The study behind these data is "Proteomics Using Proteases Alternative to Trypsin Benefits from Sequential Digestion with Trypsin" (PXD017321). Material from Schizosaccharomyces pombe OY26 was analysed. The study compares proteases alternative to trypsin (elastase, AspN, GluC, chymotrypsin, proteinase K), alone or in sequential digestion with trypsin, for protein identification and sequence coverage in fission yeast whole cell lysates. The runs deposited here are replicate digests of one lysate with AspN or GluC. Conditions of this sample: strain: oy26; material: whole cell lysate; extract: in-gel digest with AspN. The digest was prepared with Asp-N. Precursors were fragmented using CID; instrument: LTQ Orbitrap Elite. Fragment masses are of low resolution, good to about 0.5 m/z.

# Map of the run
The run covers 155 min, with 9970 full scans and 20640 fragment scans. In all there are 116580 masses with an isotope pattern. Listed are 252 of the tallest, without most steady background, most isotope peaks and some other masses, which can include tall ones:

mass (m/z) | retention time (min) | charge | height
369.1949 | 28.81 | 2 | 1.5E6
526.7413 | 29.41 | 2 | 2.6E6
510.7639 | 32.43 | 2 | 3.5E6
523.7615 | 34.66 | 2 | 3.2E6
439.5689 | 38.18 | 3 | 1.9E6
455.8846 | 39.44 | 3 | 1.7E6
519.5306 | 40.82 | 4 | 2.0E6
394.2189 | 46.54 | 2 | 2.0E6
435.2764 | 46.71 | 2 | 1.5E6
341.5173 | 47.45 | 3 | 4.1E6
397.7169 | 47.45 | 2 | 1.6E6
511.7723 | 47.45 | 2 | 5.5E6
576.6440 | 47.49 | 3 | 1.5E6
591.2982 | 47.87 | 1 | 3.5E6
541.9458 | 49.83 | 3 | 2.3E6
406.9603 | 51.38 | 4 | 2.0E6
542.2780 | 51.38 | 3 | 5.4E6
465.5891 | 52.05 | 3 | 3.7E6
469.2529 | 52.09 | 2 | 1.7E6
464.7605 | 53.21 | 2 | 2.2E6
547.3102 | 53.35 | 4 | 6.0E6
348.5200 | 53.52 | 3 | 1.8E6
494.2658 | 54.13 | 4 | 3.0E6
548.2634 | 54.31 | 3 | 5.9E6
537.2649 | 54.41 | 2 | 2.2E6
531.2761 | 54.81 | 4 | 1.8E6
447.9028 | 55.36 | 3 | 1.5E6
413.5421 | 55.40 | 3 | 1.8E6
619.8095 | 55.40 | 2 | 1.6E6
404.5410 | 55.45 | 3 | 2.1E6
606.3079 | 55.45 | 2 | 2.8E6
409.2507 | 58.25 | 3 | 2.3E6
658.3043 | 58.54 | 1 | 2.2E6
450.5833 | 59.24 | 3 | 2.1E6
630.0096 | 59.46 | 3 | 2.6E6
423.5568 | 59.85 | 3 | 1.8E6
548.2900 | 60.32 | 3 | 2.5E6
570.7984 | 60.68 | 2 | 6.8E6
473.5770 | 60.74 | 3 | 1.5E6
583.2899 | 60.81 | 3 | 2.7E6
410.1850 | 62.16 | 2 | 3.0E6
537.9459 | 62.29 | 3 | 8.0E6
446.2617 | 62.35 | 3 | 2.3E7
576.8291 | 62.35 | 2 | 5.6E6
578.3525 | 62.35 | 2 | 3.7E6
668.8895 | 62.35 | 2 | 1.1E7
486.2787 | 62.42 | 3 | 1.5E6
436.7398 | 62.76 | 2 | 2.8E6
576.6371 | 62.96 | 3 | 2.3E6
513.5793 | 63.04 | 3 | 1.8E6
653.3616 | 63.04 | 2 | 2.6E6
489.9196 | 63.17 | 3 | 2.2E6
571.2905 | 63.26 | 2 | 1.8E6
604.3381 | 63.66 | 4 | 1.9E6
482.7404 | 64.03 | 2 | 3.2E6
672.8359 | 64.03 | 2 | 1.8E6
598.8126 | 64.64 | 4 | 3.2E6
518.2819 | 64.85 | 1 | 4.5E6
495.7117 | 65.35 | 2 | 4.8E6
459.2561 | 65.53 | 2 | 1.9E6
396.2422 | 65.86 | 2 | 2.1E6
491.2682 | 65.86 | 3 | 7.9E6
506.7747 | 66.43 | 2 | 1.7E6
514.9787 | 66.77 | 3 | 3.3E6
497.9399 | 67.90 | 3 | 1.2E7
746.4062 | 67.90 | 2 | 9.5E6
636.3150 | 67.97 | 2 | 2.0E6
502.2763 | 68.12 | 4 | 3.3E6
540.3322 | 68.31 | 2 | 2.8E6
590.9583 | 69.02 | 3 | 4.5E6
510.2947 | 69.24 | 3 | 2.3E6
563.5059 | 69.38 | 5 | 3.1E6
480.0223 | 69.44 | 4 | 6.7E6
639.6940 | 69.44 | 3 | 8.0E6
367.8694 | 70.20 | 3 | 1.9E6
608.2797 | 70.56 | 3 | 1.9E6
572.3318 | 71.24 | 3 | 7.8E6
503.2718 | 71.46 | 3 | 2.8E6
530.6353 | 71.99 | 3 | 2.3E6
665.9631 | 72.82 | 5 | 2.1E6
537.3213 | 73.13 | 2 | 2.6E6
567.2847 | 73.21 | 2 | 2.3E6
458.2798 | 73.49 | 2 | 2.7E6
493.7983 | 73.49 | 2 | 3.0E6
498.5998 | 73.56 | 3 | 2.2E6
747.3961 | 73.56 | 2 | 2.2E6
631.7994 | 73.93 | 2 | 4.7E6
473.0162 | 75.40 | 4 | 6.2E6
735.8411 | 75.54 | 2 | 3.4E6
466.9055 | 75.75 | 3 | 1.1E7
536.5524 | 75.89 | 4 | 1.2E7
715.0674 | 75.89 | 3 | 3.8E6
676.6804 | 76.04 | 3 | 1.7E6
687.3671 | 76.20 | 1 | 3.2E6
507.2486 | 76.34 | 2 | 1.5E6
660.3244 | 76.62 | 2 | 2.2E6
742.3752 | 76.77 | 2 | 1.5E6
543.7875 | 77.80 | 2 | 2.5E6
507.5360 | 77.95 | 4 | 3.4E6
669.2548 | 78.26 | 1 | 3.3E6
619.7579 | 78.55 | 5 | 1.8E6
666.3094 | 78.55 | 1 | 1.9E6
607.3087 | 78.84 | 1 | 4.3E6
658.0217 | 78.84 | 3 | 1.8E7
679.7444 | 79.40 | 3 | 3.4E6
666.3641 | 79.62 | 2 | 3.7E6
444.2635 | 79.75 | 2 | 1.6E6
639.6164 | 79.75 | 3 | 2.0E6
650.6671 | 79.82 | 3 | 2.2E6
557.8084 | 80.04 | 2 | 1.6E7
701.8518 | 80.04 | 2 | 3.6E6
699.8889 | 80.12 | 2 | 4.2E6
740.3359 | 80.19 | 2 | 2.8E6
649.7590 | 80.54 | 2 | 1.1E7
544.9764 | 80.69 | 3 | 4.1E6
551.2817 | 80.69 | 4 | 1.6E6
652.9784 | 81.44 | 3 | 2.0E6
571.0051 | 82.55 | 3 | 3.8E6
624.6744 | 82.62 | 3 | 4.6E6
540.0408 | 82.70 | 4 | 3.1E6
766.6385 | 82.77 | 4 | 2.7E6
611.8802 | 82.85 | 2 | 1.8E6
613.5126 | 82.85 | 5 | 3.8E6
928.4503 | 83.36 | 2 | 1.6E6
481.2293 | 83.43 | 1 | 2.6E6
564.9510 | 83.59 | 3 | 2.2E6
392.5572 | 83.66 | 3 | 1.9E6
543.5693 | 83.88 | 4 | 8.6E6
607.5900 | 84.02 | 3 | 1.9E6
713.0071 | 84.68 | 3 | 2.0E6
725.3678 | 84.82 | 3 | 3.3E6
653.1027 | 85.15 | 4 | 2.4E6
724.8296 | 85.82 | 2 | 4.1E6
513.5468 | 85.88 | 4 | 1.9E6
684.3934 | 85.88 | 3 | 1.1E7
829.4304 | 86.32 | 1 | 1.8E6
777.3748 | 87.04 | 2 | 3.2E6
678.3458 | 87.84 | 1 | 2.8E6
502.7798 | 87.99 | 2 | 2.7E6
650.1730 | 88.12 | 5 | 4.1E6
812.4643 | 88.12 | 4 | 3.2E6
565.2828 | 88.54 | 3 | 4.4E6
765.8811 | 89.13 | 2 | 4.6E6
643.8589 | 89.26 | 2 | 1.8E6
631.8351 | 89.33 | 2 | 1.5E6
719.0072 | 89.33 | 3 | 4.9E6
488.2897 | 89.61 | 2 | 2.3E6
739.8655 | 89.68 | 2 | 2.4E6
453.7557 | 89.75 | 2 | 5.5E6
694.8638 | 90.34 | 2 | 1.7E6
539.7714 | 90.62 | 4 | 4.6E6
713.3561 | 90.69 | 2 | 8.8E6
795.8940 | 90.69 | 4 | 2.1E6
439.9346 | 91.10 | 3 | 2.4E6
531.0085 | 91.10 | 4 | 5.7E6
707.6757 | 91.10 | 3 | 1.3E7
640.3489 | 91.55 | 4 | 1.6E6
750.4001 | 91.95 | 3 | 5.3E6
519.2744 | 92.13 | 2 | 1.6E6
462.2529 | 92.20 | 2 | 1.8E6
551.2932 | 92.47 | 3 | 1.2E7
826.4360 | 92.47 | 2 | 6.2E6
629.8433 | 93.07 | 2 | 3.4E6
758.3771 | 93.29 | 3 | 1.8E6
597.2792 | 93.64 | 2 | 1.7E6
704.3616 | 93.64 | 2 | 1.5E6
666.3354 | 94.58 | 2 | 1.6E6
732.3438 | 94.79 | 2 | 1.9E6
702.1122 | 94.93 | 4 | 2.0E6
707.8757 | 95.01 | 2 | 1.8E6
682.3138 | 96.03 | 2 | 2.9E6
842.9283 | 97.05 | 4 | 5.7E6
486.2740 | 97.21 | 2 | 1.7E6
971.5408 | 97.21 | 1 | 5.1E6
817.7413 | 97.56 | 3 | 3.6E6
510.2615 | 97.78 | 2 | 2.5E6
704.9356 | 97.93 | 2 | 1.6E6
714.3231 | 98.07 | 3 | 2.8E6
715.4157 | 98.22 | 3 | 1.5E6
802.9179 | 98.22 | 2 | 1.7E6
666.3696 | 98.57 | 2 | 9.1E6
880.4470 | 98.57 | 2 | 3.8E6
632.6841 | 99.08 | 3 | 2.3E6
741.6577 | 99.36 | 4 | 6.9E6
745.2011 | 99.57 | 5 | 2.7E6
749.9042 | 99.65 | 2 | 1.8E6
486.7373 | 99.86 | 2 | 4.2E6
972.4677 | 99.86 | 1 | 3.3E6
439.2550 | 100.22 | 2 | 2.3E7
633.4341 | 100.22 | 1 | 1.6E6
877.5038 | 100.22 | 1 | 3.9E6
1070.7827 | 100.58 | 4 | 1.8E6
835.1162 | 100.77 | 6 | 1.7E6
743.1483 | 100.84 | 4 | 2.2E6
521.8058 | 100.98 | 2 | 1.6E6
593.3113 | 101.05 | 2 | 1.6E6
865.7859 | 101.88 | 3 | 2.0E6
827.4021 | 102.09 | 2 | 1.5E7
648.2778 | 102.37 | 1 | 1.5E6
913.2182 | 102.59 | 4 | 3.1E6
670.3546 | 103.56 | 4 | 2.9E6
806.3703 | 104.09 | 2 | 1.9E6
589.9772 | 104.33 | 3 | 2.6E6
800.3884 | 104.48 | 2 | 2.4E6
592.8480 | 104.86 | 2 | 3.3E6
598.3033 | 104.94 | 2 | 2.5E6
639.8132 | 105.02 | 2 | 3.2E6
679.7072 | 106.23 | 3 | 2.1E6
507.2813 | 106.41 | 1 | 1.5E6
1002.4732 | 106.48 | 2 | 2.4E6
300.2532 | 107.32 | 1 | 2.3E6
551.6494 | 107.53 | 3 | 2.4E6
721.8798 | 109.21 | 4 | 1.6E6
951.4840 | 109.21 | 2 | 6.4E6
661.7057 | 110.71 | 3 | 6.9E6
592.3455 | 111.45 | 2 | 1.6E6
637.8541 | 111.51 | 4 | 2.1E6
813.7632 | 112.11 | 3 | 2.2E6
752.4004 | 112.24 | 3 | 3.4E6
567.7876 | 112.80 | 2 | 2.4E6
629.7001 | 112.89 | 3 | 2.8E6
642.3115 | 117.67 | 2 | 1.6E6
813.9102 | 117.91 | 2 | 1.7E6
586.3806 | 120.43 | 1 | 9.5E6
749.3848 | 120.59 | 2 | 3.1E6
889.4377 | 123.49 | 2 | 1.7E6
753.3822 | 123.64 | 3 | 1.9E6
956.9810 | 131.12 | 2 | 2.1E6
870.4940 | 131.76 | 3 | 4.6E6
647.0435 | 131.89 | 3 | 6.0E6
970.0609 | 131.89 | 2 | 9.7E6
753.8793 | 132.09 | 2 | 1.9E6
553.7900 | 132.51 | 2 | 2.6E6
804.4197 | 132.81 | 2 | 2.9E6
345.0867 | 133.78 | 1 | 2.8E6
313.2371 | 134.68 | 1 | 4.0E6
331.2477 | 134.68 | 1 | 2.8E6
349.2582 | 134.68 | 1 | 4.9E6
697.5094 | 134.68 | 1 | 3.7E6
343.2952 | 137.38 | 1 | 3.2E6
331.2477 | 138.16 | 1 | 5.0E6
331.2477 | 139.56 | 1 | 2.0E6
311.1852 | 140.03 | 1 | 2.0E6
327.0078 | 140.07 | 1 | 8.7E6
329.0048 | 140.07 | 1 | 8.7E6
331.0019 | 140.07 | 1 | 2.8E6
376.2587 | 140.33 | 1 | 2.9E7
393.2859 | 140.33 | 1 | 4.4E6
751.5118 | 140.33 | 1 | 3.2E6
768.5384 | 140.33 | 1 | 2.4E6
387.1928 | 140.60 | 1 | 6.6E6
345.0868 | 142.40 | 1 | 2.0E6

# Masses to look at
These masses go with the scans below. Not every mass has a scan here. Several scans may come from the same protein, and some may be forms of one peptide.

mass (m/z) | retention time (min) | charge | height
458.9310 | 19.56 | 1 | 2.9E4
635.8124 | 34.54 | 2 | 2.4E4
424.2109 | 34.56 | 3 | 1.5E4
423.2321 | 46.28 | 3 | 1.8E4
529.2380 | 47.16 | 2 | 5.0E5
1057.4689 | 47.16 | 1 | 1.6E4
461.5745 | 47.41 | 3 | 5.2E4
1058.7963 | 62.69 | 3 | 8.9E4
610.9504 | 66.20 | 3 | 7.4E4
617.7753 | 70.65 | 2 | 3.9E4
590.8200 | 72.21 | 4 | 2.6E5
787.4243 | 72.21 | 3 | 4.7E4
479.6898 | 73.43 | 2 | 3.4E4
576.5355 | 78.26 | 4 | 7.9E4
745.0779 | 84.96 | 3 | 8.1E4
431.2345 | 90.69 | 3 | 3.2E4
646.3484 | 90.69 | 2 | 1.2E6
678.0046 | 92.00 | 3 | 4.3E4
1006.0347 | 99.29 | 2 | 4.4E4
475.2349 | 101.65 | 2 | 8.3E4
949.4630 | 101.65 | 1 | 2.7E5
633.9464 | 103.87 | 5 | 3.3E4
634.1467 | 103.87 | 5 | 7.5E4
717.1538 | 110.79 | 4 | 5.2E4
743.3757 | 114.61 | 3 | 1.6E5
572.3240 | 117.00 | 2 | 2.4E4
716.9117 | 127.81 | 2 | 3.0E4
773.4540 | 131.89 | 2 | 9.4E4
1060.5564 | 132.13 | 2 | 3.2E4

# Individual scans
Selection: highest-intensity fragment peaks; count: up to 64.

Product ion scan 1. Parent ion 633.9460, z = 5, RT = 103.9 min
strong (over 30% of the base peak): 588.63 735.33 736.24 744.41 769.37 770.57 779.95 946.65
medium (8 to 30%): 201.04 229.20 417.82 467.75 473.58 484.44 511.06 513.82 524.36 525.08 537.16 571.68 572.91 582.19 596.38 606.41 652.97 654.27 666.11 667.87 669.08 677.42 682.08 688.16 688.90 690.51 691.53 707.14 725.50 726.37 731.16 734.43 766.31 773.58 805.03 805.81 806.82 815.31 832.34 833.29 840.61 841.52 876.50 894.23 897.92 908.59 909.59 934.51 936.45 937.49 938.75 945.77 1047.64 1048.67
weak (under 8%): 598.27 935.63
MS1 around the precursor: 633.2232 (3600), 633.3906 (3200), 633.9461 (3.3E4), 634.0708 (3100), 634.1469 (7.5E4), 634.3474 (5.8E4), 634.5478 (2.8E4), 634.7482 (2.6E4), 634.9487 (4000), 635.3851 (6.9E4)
What each peak is: 770.57 b14-H2O++, 769.37 y13++, 779.95 b14++, 744.41 b21+++ or b13++, 840.61 y15++, 201.04 a2, 524.36 b5-H2O, 690.51 y11++, 805.03 y14++, 936.45 y7, 229.20 b2, 815.31 b15++, 537.16 y14+++, 894.23 b17++
Interpretation: DILTVLEKHLIPNAASAESKVFYYKMKG 99%

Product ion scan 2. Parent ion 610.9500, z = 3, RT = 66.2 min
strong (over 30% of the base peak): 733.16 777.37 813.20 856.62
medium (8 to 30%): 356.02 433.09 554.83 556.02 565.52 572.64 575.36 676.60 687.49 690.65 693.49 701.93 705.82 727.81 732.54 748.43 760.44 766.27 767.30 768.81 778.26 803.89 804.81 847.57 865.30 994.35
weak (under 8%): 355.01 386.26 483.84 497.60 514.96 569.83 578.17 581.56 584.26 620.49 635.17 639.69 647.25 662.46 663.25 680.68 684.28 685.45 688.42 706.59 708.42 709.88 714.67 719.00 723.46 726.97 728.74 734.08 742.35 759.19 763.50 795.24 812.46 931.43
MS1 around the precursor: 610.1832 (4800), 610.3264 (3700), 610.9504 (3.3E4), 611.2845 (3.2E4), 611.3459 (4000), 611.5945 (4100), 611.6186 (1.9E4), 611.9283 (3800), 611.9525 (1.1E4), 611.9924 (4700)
What each peak is: 813.20 b14++, 856.62 b15++, 777.37 b13++, 766.27 b6, 803.89 b14-H2O++, 865.30 b7, 847.57 b15-H2O++, 433.09 b7++, 994.35 b8, 554.83 b9++, 767.30 b6 isotope, 727.81 b12++, 578.17 b4, 635.17 b5, 684.28 b11++, 483.84 y9++, 723.46 y7
Interpretation: ERYEGMVENMKSVAST 99%

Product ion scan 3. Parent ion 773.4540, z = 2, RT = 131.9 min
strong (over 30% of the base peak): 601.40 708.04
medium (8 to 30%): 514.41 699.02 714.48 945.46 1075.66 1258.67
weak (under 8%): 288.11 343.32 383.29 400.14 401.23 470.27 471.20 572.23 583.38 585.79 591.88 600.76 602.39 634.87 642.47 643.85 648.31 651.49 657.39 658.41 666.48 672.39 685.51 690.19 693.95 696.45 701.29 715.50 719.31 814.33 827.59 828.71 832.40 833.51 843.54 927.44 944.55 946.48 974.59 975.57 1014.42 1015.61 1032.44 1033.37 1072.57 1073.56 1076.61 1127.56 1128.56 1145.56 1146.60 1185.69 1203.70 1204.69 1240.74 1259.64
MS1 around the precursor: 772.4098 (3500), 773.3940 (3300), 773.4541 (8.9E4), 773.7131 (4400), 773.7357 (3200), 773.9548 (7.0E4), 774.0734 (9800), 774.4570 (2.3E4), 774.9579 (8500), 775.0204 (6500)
What each peak is: 708.04 b13++, 601.40 y5, 699.02 b13-H2O++, 945.46 b9, 714.48 y6, 514.41 y4, 1258.67 b12, 1075.66 y9, 1032.44 b10, 827.59 y7, 974.59 y8, 288.11 y2, 1203.70 y11, 832.40 b8, 666.48 y12++, 927.44 b9-H2O, 401.23 y3, 583.38 y5-H2O, 1127.56 b11-H2O, 1259.64 b12 isotope, 471.20 b5, 946.48 b9 isotope, 701.29 b7-H2O, 814.33 b8-H2O, 383.29 y3-H2O, 1076.61 y9 isotope, 1014.42 b10-H2O, 715.50 y6 isotope, 975.57 y8 isotope, 696.45 y6-H2O, 719.31 b7, 1033.37 b10 isotope, 572.23 b6, 1185.69 y11-H2O, 828.71 y7 isotope, 1204.69 y11 isotope, 1145.56 b11, 400.14 b4, 1240.74 b12-H2O, 833.51 b8 isotope
Interpretation: DVQGATFLLSLLRL 99%

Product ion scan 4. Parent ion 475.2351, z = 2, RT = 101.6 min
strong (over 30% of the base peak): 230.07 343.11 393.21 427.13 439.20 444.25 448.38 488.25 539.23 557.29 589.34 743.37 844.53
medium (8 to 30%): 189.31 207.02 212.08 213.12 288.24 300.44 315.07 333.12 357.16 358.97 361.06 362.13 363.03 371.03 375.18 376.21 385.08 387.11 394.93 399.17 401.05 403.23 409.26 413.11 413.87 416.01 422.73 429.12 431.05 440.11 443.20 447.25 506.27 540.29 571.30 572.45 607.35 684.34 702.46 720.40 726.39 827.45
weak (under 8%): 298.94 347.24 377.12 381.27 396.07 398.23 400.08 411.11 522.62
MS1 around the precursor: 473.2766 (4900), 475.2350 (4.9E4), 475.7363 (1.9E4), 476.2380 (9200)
What each peak is: 393.21 y3, 743.37 b6, 557.29 b5, 444.25 b4, 844.53 b7, 343.11 b3, 230.07 b2, 607.35 y5, 207.02 y2, 506.27 y4, 726.39 b6-NH3, 375.18 y3-H2O, 212.08 b2-H2O, 827.45 b7-NH3, 720.40 y6
Interpretation: DNLTLWTS 99%

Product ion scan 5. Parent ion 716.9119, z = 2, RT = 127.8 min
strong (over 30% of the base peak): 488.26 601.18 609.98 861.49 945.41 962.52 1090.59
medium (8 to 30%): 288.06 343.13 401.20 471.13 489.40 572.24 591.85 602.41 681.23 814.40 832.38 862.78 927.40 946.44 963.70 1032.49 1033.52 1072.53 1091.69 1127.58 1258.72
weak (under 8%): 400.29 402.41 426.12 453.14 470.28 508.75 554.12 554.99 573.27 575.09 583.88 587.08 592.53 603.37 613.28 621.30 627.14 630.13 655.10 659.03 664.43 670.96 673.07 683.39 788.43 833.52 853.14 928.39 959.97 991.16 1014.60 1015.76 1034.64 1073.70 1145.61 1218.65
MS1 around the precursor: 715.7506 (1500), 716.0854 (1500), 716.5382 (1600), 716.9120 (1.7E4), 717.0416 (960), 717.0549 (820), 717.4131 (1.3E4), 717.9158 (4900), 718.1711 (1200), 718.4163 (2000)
Against scan 3, the neutral mass is about 113.08 Da lighter. Recurring here: that scan's b5, b6, b8, b9, b10, b11 and b12. Shifted by that mass: that scan's y3 to 288.06 (y2 here), y4 to 401.20 (y3 here), y5 to 488.26 (y4 here), y6 to 601.18 (y5 here), y8 to 861.49 (y7 here).
What each peak is: 601.18 y5, 488.26 y4, 609.98 y11++, 962.52 y8, 861.49 y7, 945.41 b9, 1090.59 y10, 401.20 y3, 1033.52 y9, 946.44 b9 isotope, 1032.49 b10, 1072.53 y10-H2O, 489.40 y4 isotope, 832.38 b8, 963.70 y8 isotope, 1091.69 y10 isotope, 814.40 b8-H2O, 288.06 y2, 1127.58 b11-H2O, 343.13 b3, 1258.72 b12, 927.40 b9-H2O, 572.24 b6, 471.13 b5, 470.28 y4-H2O, 1014.60 b10-H2O, 1034.64 y9 isotope, 1218.65 y11, 554.12 b6-H2O, 453.14 b5-H2O, 1015.76 b10-H2O isotope, 833.52 b8 isotope, 1073.70 y10-H2O isotope, 1145.61 b11
Interpretation: DVQGATFLLSLLR 99%

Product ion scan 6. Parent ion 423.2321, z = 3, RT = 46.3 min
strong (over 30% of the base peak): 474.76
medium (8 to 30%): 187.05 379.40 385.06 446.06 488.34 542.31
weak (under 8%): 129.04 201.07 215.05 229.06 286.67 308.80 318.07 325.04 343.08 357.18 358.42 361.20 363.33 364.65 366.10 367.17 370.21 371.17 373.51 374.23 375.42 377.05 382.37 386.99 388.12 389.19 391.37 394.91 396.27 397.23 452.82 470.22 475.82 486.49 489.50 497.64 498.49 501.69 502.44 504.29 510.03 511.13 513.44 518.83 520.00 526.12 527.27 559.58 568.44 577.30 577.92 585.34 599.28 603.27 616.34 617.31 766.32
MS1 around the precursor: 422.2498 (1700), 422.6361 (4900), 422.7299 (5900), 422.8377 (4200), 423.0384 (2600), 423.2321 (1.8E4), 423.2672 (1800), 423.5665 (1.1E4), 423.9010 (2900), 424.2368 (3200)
What each peak is: 385.06 y9+++, 187.05 a2, 215.05 b2
Interpretation: DVRMTYKIKN 90%

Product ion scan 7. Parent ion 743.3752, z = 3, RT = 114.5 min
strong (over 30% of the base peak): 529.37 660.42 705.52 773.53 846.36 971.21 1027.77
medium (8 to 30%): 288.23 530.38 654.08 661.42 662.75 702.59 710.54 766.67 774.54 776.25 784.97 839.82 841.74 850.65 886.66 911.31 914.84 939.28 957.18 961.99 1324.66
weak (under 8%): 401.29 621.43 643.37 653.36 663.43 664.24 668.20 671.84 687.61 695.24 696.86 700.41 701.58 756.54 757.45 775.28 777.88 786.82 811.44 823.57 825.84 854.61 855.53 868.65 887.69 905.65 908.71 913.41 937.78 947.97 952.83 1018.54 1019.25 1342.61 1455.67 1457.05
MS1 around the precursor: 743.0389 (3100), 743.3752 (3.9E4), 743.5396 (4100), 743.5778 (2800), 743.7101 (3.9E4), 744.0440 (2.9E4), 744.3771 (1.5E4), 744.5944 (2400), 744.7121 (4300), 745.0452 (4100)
What each peak is: 971.21 b17++, 660.42 y5, 705.52 y18+++, 773.53 y6, 1027.77 b18++, 529.37 y4, 662.75 b12-H2O++, 914.84 b16++, 957.18 y16++, 850.65 b15++, 288.23 y2, 774.54 y6 isotope, 661.42 y5 isotope, 961.99 b17-H2O++, 886.66 y7, 911.31 b8, 841.74 b15-H2O++ or b15-NH3++, 1324.66 b12-H2O, 530.38 y4 isotope, 1455.67 b13, 401.29 y3, 1018.54 b18-H2O++, 887.69 y7 isotope, 621.43 b11++, 868.65 y7-H2O, 913.41 y15++, 1342.61 b12, 671.84 b12++, 756.54 y6-NH3, 947.97 y16-H2O++
Interpretation: DSLSEESYKDSTLIMQLLR 99%

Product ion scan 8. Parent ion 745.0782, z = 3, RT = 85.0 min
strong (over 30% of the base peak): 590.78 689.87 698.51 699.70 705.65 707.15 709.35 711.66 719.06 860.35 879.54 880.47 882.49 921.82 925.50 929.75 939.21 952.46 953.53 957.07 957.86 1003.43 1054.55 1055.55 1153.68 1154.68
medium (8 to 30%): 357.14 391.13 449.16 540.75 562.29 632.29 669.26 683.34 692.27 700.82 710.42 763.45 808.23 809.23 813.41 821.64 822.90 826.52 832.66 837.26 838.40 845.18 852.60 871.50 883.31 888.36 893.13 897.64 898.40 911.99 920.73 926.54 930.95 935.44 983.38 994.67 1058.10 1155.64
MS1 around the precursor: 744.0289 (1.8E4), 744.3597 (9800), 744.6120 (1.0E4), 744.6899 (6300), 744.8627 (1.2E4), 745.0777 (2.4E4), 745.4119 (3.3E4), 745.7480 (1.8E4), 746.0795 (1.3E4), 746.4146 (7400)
What each peak is: 1054.55 b9, 1003.43 y17++, 1153.68 b10, 952.46 y8, 1154.68 b10 isotope, 1055.55 b9 isotope, 709.35 y6, 698.51 b12++, 705.65 b18+++, 939.21 y16++, 957.07 b16++, 925.50 b8, 953.53 y8 isotope, 590.78 y10++, 882.49 y15++, 838.40 y7, 893.13 b15++, 449.16 y4, 935.44 y8-NH3, 669.26 y17+++, 826.52 b7, 562.29 y5, 540.75 y9++, 357.14 b3, 710.42 y6 isotope
Interpretation: DLQIIRSVEVKNEFLKSNT 99%

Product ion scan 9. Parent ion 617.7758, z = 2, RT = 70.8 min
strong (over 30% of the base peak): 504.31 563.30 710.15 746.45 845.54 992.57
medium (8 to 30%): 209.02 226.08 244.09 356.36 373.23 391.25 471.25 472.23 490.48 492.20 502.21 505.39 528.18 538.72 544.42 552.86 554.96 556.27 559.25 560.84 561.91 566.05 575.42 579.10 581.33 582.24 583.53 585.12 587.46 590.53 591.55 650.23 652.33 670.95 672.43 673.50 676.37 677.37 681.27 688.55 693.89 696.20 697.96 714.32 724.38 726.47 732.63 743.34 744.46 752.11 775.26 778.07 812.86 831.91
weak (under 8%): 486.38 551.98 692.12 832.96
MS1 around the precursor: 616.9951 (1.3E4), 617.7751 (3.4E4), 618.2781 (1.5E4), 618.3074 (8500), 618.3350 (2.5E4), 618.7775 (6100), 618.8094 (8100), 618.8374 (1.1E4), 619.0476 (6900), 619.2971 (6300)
What each peak is: 563.30 b5, 672.43 y5, 676.37 b6-H2O, 391.25 b3, 743.34 y6, 373.23 b3-H2O, 226.08 b2-H2O, 492.20 b4, 244.09 b2, 677.37 b6-H2O isotope, 673.50 y5 isotope
Interpretation: ENFTAMVPYY 80% or other 20%

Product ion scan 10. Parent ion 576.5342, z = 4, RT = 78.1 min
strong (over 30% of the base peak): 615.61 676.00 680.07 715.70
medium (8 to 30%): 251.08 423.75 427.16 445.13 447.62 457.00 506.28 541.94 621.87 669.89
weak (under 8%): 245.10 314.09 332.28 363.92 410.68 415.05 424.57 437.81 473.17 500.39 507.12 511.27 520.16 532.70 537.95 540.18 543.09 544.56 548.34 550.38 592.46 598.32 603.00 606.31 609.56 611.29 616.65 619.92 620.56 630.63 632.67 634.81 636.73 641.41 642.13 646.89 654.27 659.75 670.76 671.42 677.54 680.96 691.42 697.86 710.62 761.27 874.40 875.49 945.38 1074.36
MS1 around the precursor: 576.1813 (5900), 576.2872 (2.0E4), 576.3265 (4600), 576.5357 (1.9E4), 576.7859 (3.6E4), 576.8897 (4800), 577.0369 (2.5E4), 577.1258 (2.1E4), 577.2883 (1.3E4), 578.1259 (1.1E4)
What each peak is: 676.00 y17+++, 615.61 y11++, 715.70 y13++, 680.07 y12++, 541.94 y10++, 506.28 y9++, 447.62 y12-H2O+++ or y8-H2O++, 457.00 y8++, 251.08 a2, 669.89 y17-H2O+++, 314.09 y3, 874.40 b6, 646.89 b10++, 945.38 b7, 875.49 b6 isotope, 761.27 b5, 1074.36 b8, 611.29 b9++
Interpretation: DYYRYLAEFAVGEKRQHSA 99%

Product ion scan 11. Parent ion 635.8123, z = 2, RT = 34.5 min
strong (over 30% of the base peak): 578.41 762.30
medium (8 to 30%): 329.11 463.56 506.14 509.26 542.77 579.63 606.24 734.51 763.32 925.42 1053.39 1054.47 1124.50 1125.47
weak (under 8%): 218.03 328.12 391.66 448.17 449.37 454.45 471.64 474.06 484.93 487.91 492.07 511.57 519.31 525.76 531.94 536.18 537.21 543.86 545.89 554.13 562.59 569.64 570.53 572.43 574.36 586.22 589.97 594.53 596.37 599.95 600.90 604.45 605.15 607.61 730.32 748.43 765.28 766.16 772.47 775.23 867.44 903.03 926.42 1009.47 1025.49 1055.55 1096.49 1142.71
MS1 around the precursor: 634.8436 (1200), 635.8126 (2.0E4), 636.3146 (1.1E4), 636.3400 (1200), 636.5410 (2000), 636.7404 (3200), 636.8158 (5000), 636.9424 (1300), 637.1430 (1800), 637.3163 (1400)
What each peak is: 578.41 y9++, 762.30 b6, 1053.39 b8, 925.42 b7, 1124.50 b9, 1054.47 b8 isotope, 542.77 y8++, 506.14 b4, 763.32 b6 isotope, 606.24 a5, 1125.47 b9 isotope, 509.26 y4, 329.11 y3-NH3, 218.03 y2, 765.28 y6, 926.42 b7 isotope, 1096.49 a9, 328.12 y3-H2O
Interpretation: DAYRQQYQAK 99%

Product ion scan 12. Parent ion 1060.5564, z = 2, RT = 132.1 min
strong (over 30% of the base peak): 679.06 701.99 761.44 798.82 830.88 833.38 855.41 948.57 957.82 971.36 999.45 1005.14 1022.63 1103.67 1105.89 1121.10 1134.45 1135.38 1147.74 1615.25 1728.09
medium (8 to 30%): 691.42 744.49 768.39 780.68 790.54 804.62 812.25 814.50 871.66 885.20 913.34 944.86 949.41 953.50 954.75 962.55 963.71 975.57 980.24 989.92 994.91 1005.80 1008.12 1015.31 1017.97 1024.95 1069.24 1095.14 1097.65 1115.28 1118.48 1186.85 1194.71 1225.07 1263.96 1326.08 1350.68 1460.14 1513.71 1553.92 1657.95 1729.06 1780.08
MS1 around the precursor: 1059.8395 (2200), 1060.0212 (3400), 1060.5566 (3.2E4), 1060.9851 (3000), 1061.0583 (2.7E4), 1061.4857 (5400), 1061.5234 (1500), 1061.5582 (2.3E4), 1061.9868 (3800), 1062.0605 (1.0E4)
What each peak is: 957.82 b16++, 1105.89 y9, 1728.09 b15, 1729.06 b15 isotope, 1460.14 y12
Interpretation: DSTLIMQLLRDNLTLWTS 90%

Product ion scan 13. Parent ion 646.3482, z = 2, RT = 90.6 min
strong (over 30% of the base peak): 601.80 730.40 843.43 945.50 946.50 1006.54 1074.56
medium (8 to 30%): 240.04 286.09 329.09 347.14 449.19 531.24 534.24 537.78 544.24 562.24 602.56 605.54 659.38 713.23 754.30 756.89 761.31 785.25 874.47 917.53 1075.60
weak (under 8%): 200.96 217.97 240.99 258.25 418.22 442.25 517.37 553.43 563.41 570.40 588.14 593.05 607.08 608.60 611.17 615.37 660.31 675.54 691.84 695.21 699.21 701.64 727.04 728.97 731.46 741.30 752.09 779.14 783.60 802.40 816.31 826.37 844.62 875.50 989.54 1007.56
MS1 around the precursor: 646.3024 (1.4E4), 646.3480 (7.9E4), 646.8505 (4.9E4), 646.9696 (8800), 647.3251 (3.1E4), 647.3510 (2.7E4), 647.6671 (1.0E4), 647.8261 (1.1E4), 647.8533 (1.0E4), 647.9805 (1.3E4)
What each peak is: 945.50 b9, 730.40 y7, 601.80 b11++, 1006.54 y9, 1074.56 b10, 946.50 b9 isotope, 843.43 y8, 659.38 y6, 562.24 b5, 286.09 b3, 347.14 y3, 329.09 y3-H2O, 874.47 b8, 917.53 a9, 449.19 b4, 761.31 b7, 531.24 y5, 534.24 a5, 544.24 b5-H2O, 537.78 b10++, 1075.60 b10 isotope, 660.31 y6 isotope, 418.22 y4, 731.46 y7 isotope, 1007.56 y9 isotope, 217.97 y2, 615.37 b6-H2O, 844.62 y8 isotope, 826.37 y8-NH3, 258.25 a3, 553.43 y10++, 563.41 b5 isotope, 200.96 y2-NH3, 875.50 b8 isotope, 989.54 y9-NH3
Interpretation: DAVYLAKLAEQA 99%

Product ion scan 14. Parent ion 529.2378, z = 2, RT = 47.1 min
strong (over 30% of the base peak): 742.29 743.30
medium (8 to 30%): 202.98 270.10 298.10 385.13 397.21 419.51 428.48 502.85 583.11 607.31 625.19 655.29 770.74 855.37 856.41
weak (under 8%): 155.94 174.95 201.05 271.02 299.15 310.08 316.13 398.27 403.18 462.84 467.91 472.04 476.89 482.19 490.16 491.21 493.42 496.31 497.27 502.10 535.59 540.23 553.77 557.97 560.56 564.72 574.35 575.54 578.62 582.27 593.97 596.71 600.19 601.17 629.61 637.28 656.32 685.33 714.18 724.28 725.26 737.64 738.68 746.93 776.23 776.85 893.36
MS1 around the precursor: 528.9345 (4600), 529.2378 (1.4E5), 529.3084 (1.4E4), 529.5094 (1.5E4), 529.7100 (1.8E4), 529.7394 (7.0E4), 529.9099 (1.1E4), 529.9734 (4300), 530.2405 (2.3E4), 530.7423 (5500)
What each peak is: 742.29 y6, 743.30 y6 isotope, 655.29 y5, 298.10 b3-H2O, 855.37 y7, 428.48 y7++, 856.41 y7 isotope, 397.21 y3, 202.98 b2, 385.13 b4-H2O, 656.32 y5 isotope, 403.18 b4, 310.08 y2, 724.28 y6-H2O, 316.13 b3, 398.27 y3 isotope, 637.28 y5-H2O, 893.36 b8-H2O
Interpretation: DSLSEESYK 99%

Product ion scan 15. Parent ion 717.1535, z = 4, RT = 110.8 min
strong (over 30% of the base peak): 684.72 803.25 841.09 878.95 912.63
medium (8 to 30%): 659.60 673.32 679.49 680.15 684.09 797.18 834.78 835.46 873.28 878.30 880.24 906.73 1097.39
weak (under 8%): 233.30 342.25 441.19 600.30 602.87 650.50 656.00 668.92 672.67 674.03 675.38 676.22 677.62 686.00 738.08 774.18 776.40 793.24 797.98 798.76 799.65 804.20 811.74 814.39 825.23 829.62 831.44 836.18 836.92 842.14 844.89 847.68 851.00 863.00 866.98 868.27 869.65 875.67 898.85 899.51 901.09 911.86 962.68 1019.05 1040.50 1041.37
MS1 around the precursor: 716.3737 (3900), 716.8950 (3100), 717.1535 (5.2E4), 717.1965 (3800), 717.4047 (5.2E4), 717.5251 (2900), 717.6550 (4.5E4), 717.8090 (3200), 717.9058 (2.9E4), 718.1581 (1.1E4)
What each peak is: 878.95 b24+++, 841.09 b23+++, 912.63 y16++, 803.25 b22+++, 659.60 y18-H2O+++, 834.78 y15++, 684.09 b6, 441.19 b4, 829.62 y8, 1019.05 b18++, 962.68 b17++, 342.25 b3
Interpretation: DPEVNESTIGRLKKELNLPVSSILTL 95%

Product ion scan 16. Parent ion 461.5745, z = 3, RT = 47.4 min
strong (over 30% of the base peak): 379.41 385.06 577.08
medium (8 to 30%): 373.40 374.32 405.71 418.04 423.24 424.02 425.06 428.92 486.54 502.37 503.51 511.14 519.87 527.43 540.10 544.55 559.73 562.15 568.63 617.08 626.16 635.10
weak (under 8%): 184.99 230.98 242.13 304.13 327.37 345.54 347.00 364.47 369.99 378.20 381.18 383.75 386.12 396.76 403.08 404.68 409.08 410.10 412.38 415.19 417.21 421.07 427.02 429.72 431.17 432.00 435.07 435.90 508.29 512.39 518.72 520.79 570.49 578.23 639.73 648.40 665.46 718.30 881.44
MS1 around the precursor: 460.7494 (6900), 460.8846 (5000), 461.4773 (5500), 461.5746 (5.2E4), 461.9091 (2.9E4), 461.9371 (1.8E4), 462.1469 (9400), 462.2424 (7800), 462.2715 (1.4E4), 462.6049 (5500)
What each peak is: 385.06 y9+++, 577.08 y9++, 626.16 b10++, 502.37 y4, 562.15 b9++, 527.43 y8++, 617.08 b10-H2O++ or b5, 383.75 y6++, 230.98 b2, 718.30 b6, 665.46 y5, 881.44 b7
Interpretation: DDVRMTYKIKN 99%

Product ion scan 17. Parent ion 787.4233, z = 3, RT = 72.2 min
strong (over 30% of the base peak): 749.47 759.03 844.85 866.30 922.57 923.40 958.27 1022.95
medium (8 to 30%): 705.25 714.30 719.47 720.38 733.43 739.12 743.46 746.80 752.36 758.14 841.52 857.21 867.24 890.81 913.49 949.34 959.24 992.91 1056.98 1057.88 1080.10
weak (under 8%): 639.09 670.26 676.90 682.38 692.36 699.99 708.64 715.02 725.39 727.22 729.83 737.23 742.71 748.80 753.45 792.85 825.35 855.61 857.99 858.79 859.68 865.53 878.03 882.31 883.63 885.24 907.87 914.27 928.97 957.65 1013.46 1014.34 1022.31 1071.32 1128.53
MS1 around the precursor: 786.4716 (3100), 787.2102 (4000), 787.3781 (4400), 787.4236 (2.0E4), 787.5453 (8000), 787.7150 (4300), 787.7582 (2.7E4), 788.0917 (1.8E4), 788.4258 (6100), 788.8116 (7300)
What each peak is: 958.27 y17++, 866.30 y15++, 759.03 b13++, 922.57 y16++, 1022.95 y18++, 1080.10 y19++, 720.38 y19+++, 992.91 b17++, 705.25 b18+++, 1056.98 b18++
Interpretation: DSNEALFSKVLRRPIEKETGA 99%

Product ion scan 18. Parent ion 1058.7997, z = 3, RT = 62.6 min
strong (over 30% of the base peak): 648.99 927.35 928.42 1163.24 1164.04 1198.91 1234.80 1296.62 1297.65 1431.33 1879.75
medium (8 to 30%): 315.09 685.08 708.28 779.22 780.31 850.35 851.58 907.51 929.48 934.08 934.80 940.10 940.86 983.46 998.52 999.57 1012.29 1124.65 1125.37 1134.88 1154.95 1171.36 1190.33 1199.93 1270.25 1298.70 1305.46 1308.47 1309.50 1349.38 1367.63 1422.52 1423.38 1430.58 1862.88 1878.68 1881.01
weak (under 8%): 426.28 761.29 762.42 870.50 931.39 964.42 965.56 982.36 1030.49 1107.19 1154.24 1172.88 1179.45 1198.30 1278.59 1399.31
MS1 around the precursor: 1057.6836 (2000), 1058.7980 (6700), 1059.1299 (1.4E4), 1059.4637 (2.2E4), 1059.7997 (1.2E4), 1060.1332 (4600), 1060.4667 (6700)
What each peak is: 1163.24 y24++, 1198.91 y25++, 927.35 y9, 648.99 y13++, 1296.62 y13, 928.42 y9 isotope, 1134.88 y23++, 850.35 b9, 998.52 y10 or y20++, 779.22 b8, 1124.65 b24++, 315.09 y3, 1430.58 b30++ or y30++, 934.08 y19++, 940.10 b20++, 1878.68 b20, 708.28 b7, 1308.47 b14, 1367.63 y14, 1305.46 y28++, 1309.50 b14 isotope, 907.51 b10, 761.29 b8-H2O, 1172.88 b25++, 964.42 b11, 1278.59 y13-H2O, 426.28 y4-H2O, 1154.24 y24-H2O++, 1179.45 b13
Interpretation: DAEYSAAAAGGNTEGAQENAPSNAPEGEAEPKA 90%

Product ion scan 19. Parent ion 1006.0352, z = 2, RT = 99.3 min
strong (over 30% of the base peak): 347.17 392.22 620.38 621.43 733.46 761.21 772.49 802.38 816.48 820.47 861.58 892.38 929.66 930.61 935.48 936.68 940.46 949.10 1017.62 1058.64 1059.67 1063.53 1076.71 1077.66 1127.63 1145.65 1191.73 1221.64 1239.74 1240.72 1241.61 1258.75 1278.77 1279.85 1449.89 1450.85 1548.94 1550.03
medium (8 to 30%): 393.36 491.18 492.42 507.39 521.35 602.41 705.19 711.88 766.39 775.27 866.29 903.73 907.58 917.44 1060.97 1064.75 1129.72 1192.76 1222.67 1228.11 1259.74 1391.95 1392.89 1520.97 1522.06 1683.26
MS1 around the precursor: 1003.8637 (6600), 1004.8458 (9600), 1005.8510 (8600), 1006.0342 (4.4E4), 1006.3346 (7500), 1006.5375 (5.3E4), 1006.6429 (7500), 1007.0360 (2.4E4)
What each peak is: none
Interpretation: unassigned

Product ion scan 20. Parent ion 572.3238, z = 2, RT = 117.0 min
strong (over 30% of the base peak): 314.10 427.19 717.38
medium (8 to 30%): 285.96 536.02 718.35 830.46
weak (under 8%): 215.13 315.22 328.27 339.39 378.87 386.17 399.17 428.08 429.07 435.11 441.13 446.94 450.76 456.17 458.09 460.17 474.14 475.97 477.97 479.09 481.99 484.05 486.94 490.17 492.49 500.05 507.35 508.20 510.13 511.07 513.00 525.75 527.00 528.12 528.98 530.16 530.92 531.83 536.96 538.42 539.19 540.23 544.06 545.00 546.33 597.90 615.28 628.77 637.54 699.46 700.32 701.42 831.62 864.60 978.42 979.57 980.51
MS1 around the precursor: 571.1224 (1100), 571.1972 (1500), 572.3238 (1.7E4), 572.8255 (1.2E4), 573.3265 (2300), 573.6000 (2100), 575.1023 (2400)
What each peak is: 717.38 y6, 314.10 b3, 427.19 b4, 718.35 y6 isotope, 830.46 y7, 285.96 a3, 864.60 b8, 700.32 y6-NH3, 428.08 b4 isotope, 978.42 b9, 701.42 y6-NH3 isotope, 831.62 y7 isotope
Interpretation: [+42.0106]-GDVIPLKVNF 99%

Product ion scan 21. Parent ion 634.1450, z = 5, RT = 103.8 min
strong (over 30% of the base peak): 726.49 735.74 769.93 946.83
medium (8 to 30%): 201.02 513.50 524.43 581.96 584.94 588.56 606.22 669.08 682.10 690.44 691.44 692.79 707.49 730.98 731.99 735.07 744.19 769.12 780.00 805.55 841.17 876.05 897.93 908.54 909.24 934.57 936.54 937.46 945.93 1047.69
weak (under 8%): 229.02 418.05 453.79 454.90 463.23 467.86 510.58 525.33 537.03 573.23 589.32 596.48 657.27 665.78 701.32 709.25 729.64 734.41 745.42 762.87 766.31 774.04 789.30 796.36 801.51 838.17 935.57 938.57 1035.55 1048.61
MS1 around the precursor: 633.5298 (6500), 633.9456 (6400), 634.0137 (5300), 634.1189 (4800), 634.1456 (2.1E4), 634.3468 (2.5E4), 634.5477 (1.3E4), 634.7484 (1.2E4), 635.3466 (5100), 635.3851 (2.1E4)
What each peak is: 946.83 y17++, 780.00 b14++, 524.43 b5-H2O, 581.96 b10++, 201.02 a2, 936.54 y7, 897.93 y16++, 876.05 y23+++, 669.08 y18+++ or b19+++, 690.44 y11++, 463.23 y4, 229.02 b2, 1035.55 y8
Interpretation: DILTVLEKHLIPN[+0.9840]AASAESKVFYYKMKG 45% or DILTVLEKHLIPNAASAESKVFYYKMKG picked at isotope +1 10% or other 45%

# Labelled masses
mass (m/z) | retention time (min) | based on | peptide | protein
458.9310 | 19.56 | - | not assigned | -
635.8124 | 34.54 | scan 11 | DAYRQQYQAK | ura5
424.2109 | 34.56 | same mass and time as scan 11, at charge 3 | DAYRQQYQAK | ura5
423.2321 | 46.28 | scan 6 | DVRMTYKIKN | irs1
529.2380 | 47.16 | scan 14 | DSLSEESYK | rad24 (or a close relative)
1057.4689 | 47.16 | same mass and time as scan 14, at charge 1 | DSLSEESYK | rad24 (or a close relative)
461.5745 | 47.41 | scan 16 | DDVRMTYKIKN | irs1
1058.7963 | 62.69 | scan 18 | DAEYSAAAAGGNTEGAQENAPSNAPEGEAEPKA | rad24
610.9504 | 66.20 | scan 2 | ERYEGMVENMKSVAST | rad24
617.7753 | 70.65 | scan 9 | ENFTAMVPYY (uncertain) | -
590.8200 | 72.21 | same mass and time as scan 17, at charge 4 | DSNEALFSKVLRRPIEKETGA | irs1
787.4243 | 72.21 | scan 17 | DSNEALFSKVLRRPIEKETGA | irs1
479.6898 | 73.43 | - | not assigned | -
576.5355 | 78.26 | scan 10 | DYYRYLAEFAVGEKRQHSA | rad24
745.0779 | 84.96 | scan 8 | DLQIIRSVEVKNEFLKSNT | irs1
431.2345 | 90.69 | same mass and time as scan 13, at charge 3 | DAVYLAKLAEQA | rad24
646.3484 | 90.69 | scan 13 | DAVYLAKLAEQA | rad24
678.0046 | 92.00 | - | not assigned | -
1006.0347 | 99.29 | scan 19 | not assigned | -
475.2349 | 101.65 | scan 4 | DNLTLWTS | rad24 (or a close relative)
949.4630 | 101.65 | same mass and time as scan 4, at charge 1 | DNLTLWTS | rad24 (or a close relative)
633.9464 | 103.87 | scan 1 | DILTVLEKHLIPNAASAESKVFYYKMKG | rad24
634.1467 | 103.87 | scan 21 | DILTVLEKHLIPN[+0.9840]AASAESKVFYYKMKG (only a guess) | rad24, if the peptide is right
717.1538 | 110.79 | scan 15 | DPEVNESTIGRLKKELNLPVSSILTL | ura5
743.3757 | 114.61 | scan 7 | DSLSEESYKDSTLIMQLLR | rad24 (or a close relative)
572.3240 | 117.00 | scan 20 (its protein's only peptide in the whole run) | [+42.0106]-GDVIPLKVNF | cwf3 (rests on one peptide)
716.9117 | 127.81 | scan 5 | DVQGATFLLSLLR | irs1
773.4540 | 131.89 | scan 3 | DVQGATFLLSLLRL | irs1
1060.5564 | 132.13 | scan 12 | DSTLIMQLLRDNLTLWTS | rad24 (or a close relative)

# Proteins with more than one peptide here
- Scans 1, 2, 4, 7, 10, 12, 13, 14 and 18: 9 peptides of Checkpoint signal transducer rad24 (rad24, P42656). These scans cover residues 8-35, 101-147 and 209-268 of its 270 residues. 4 of the peptides could also come from a close relative. Scan 21 may belong here too.
- Scans 3, 5, 6, 8, 16 and 17: 6 peptides of Isoleucine--tRNA ligase, cytoplasmic (irs1, O13651). These scans cover residues 939-957, 999-1009, 1019-1039 and 1051-1064 of its 1064 residues.
- Scans 11 and 15: 2 peptides of Orotate phosphoribosyltransferase (ura5, O94331). These scans cover residues 161-186 and 206-215 of its 215 residues.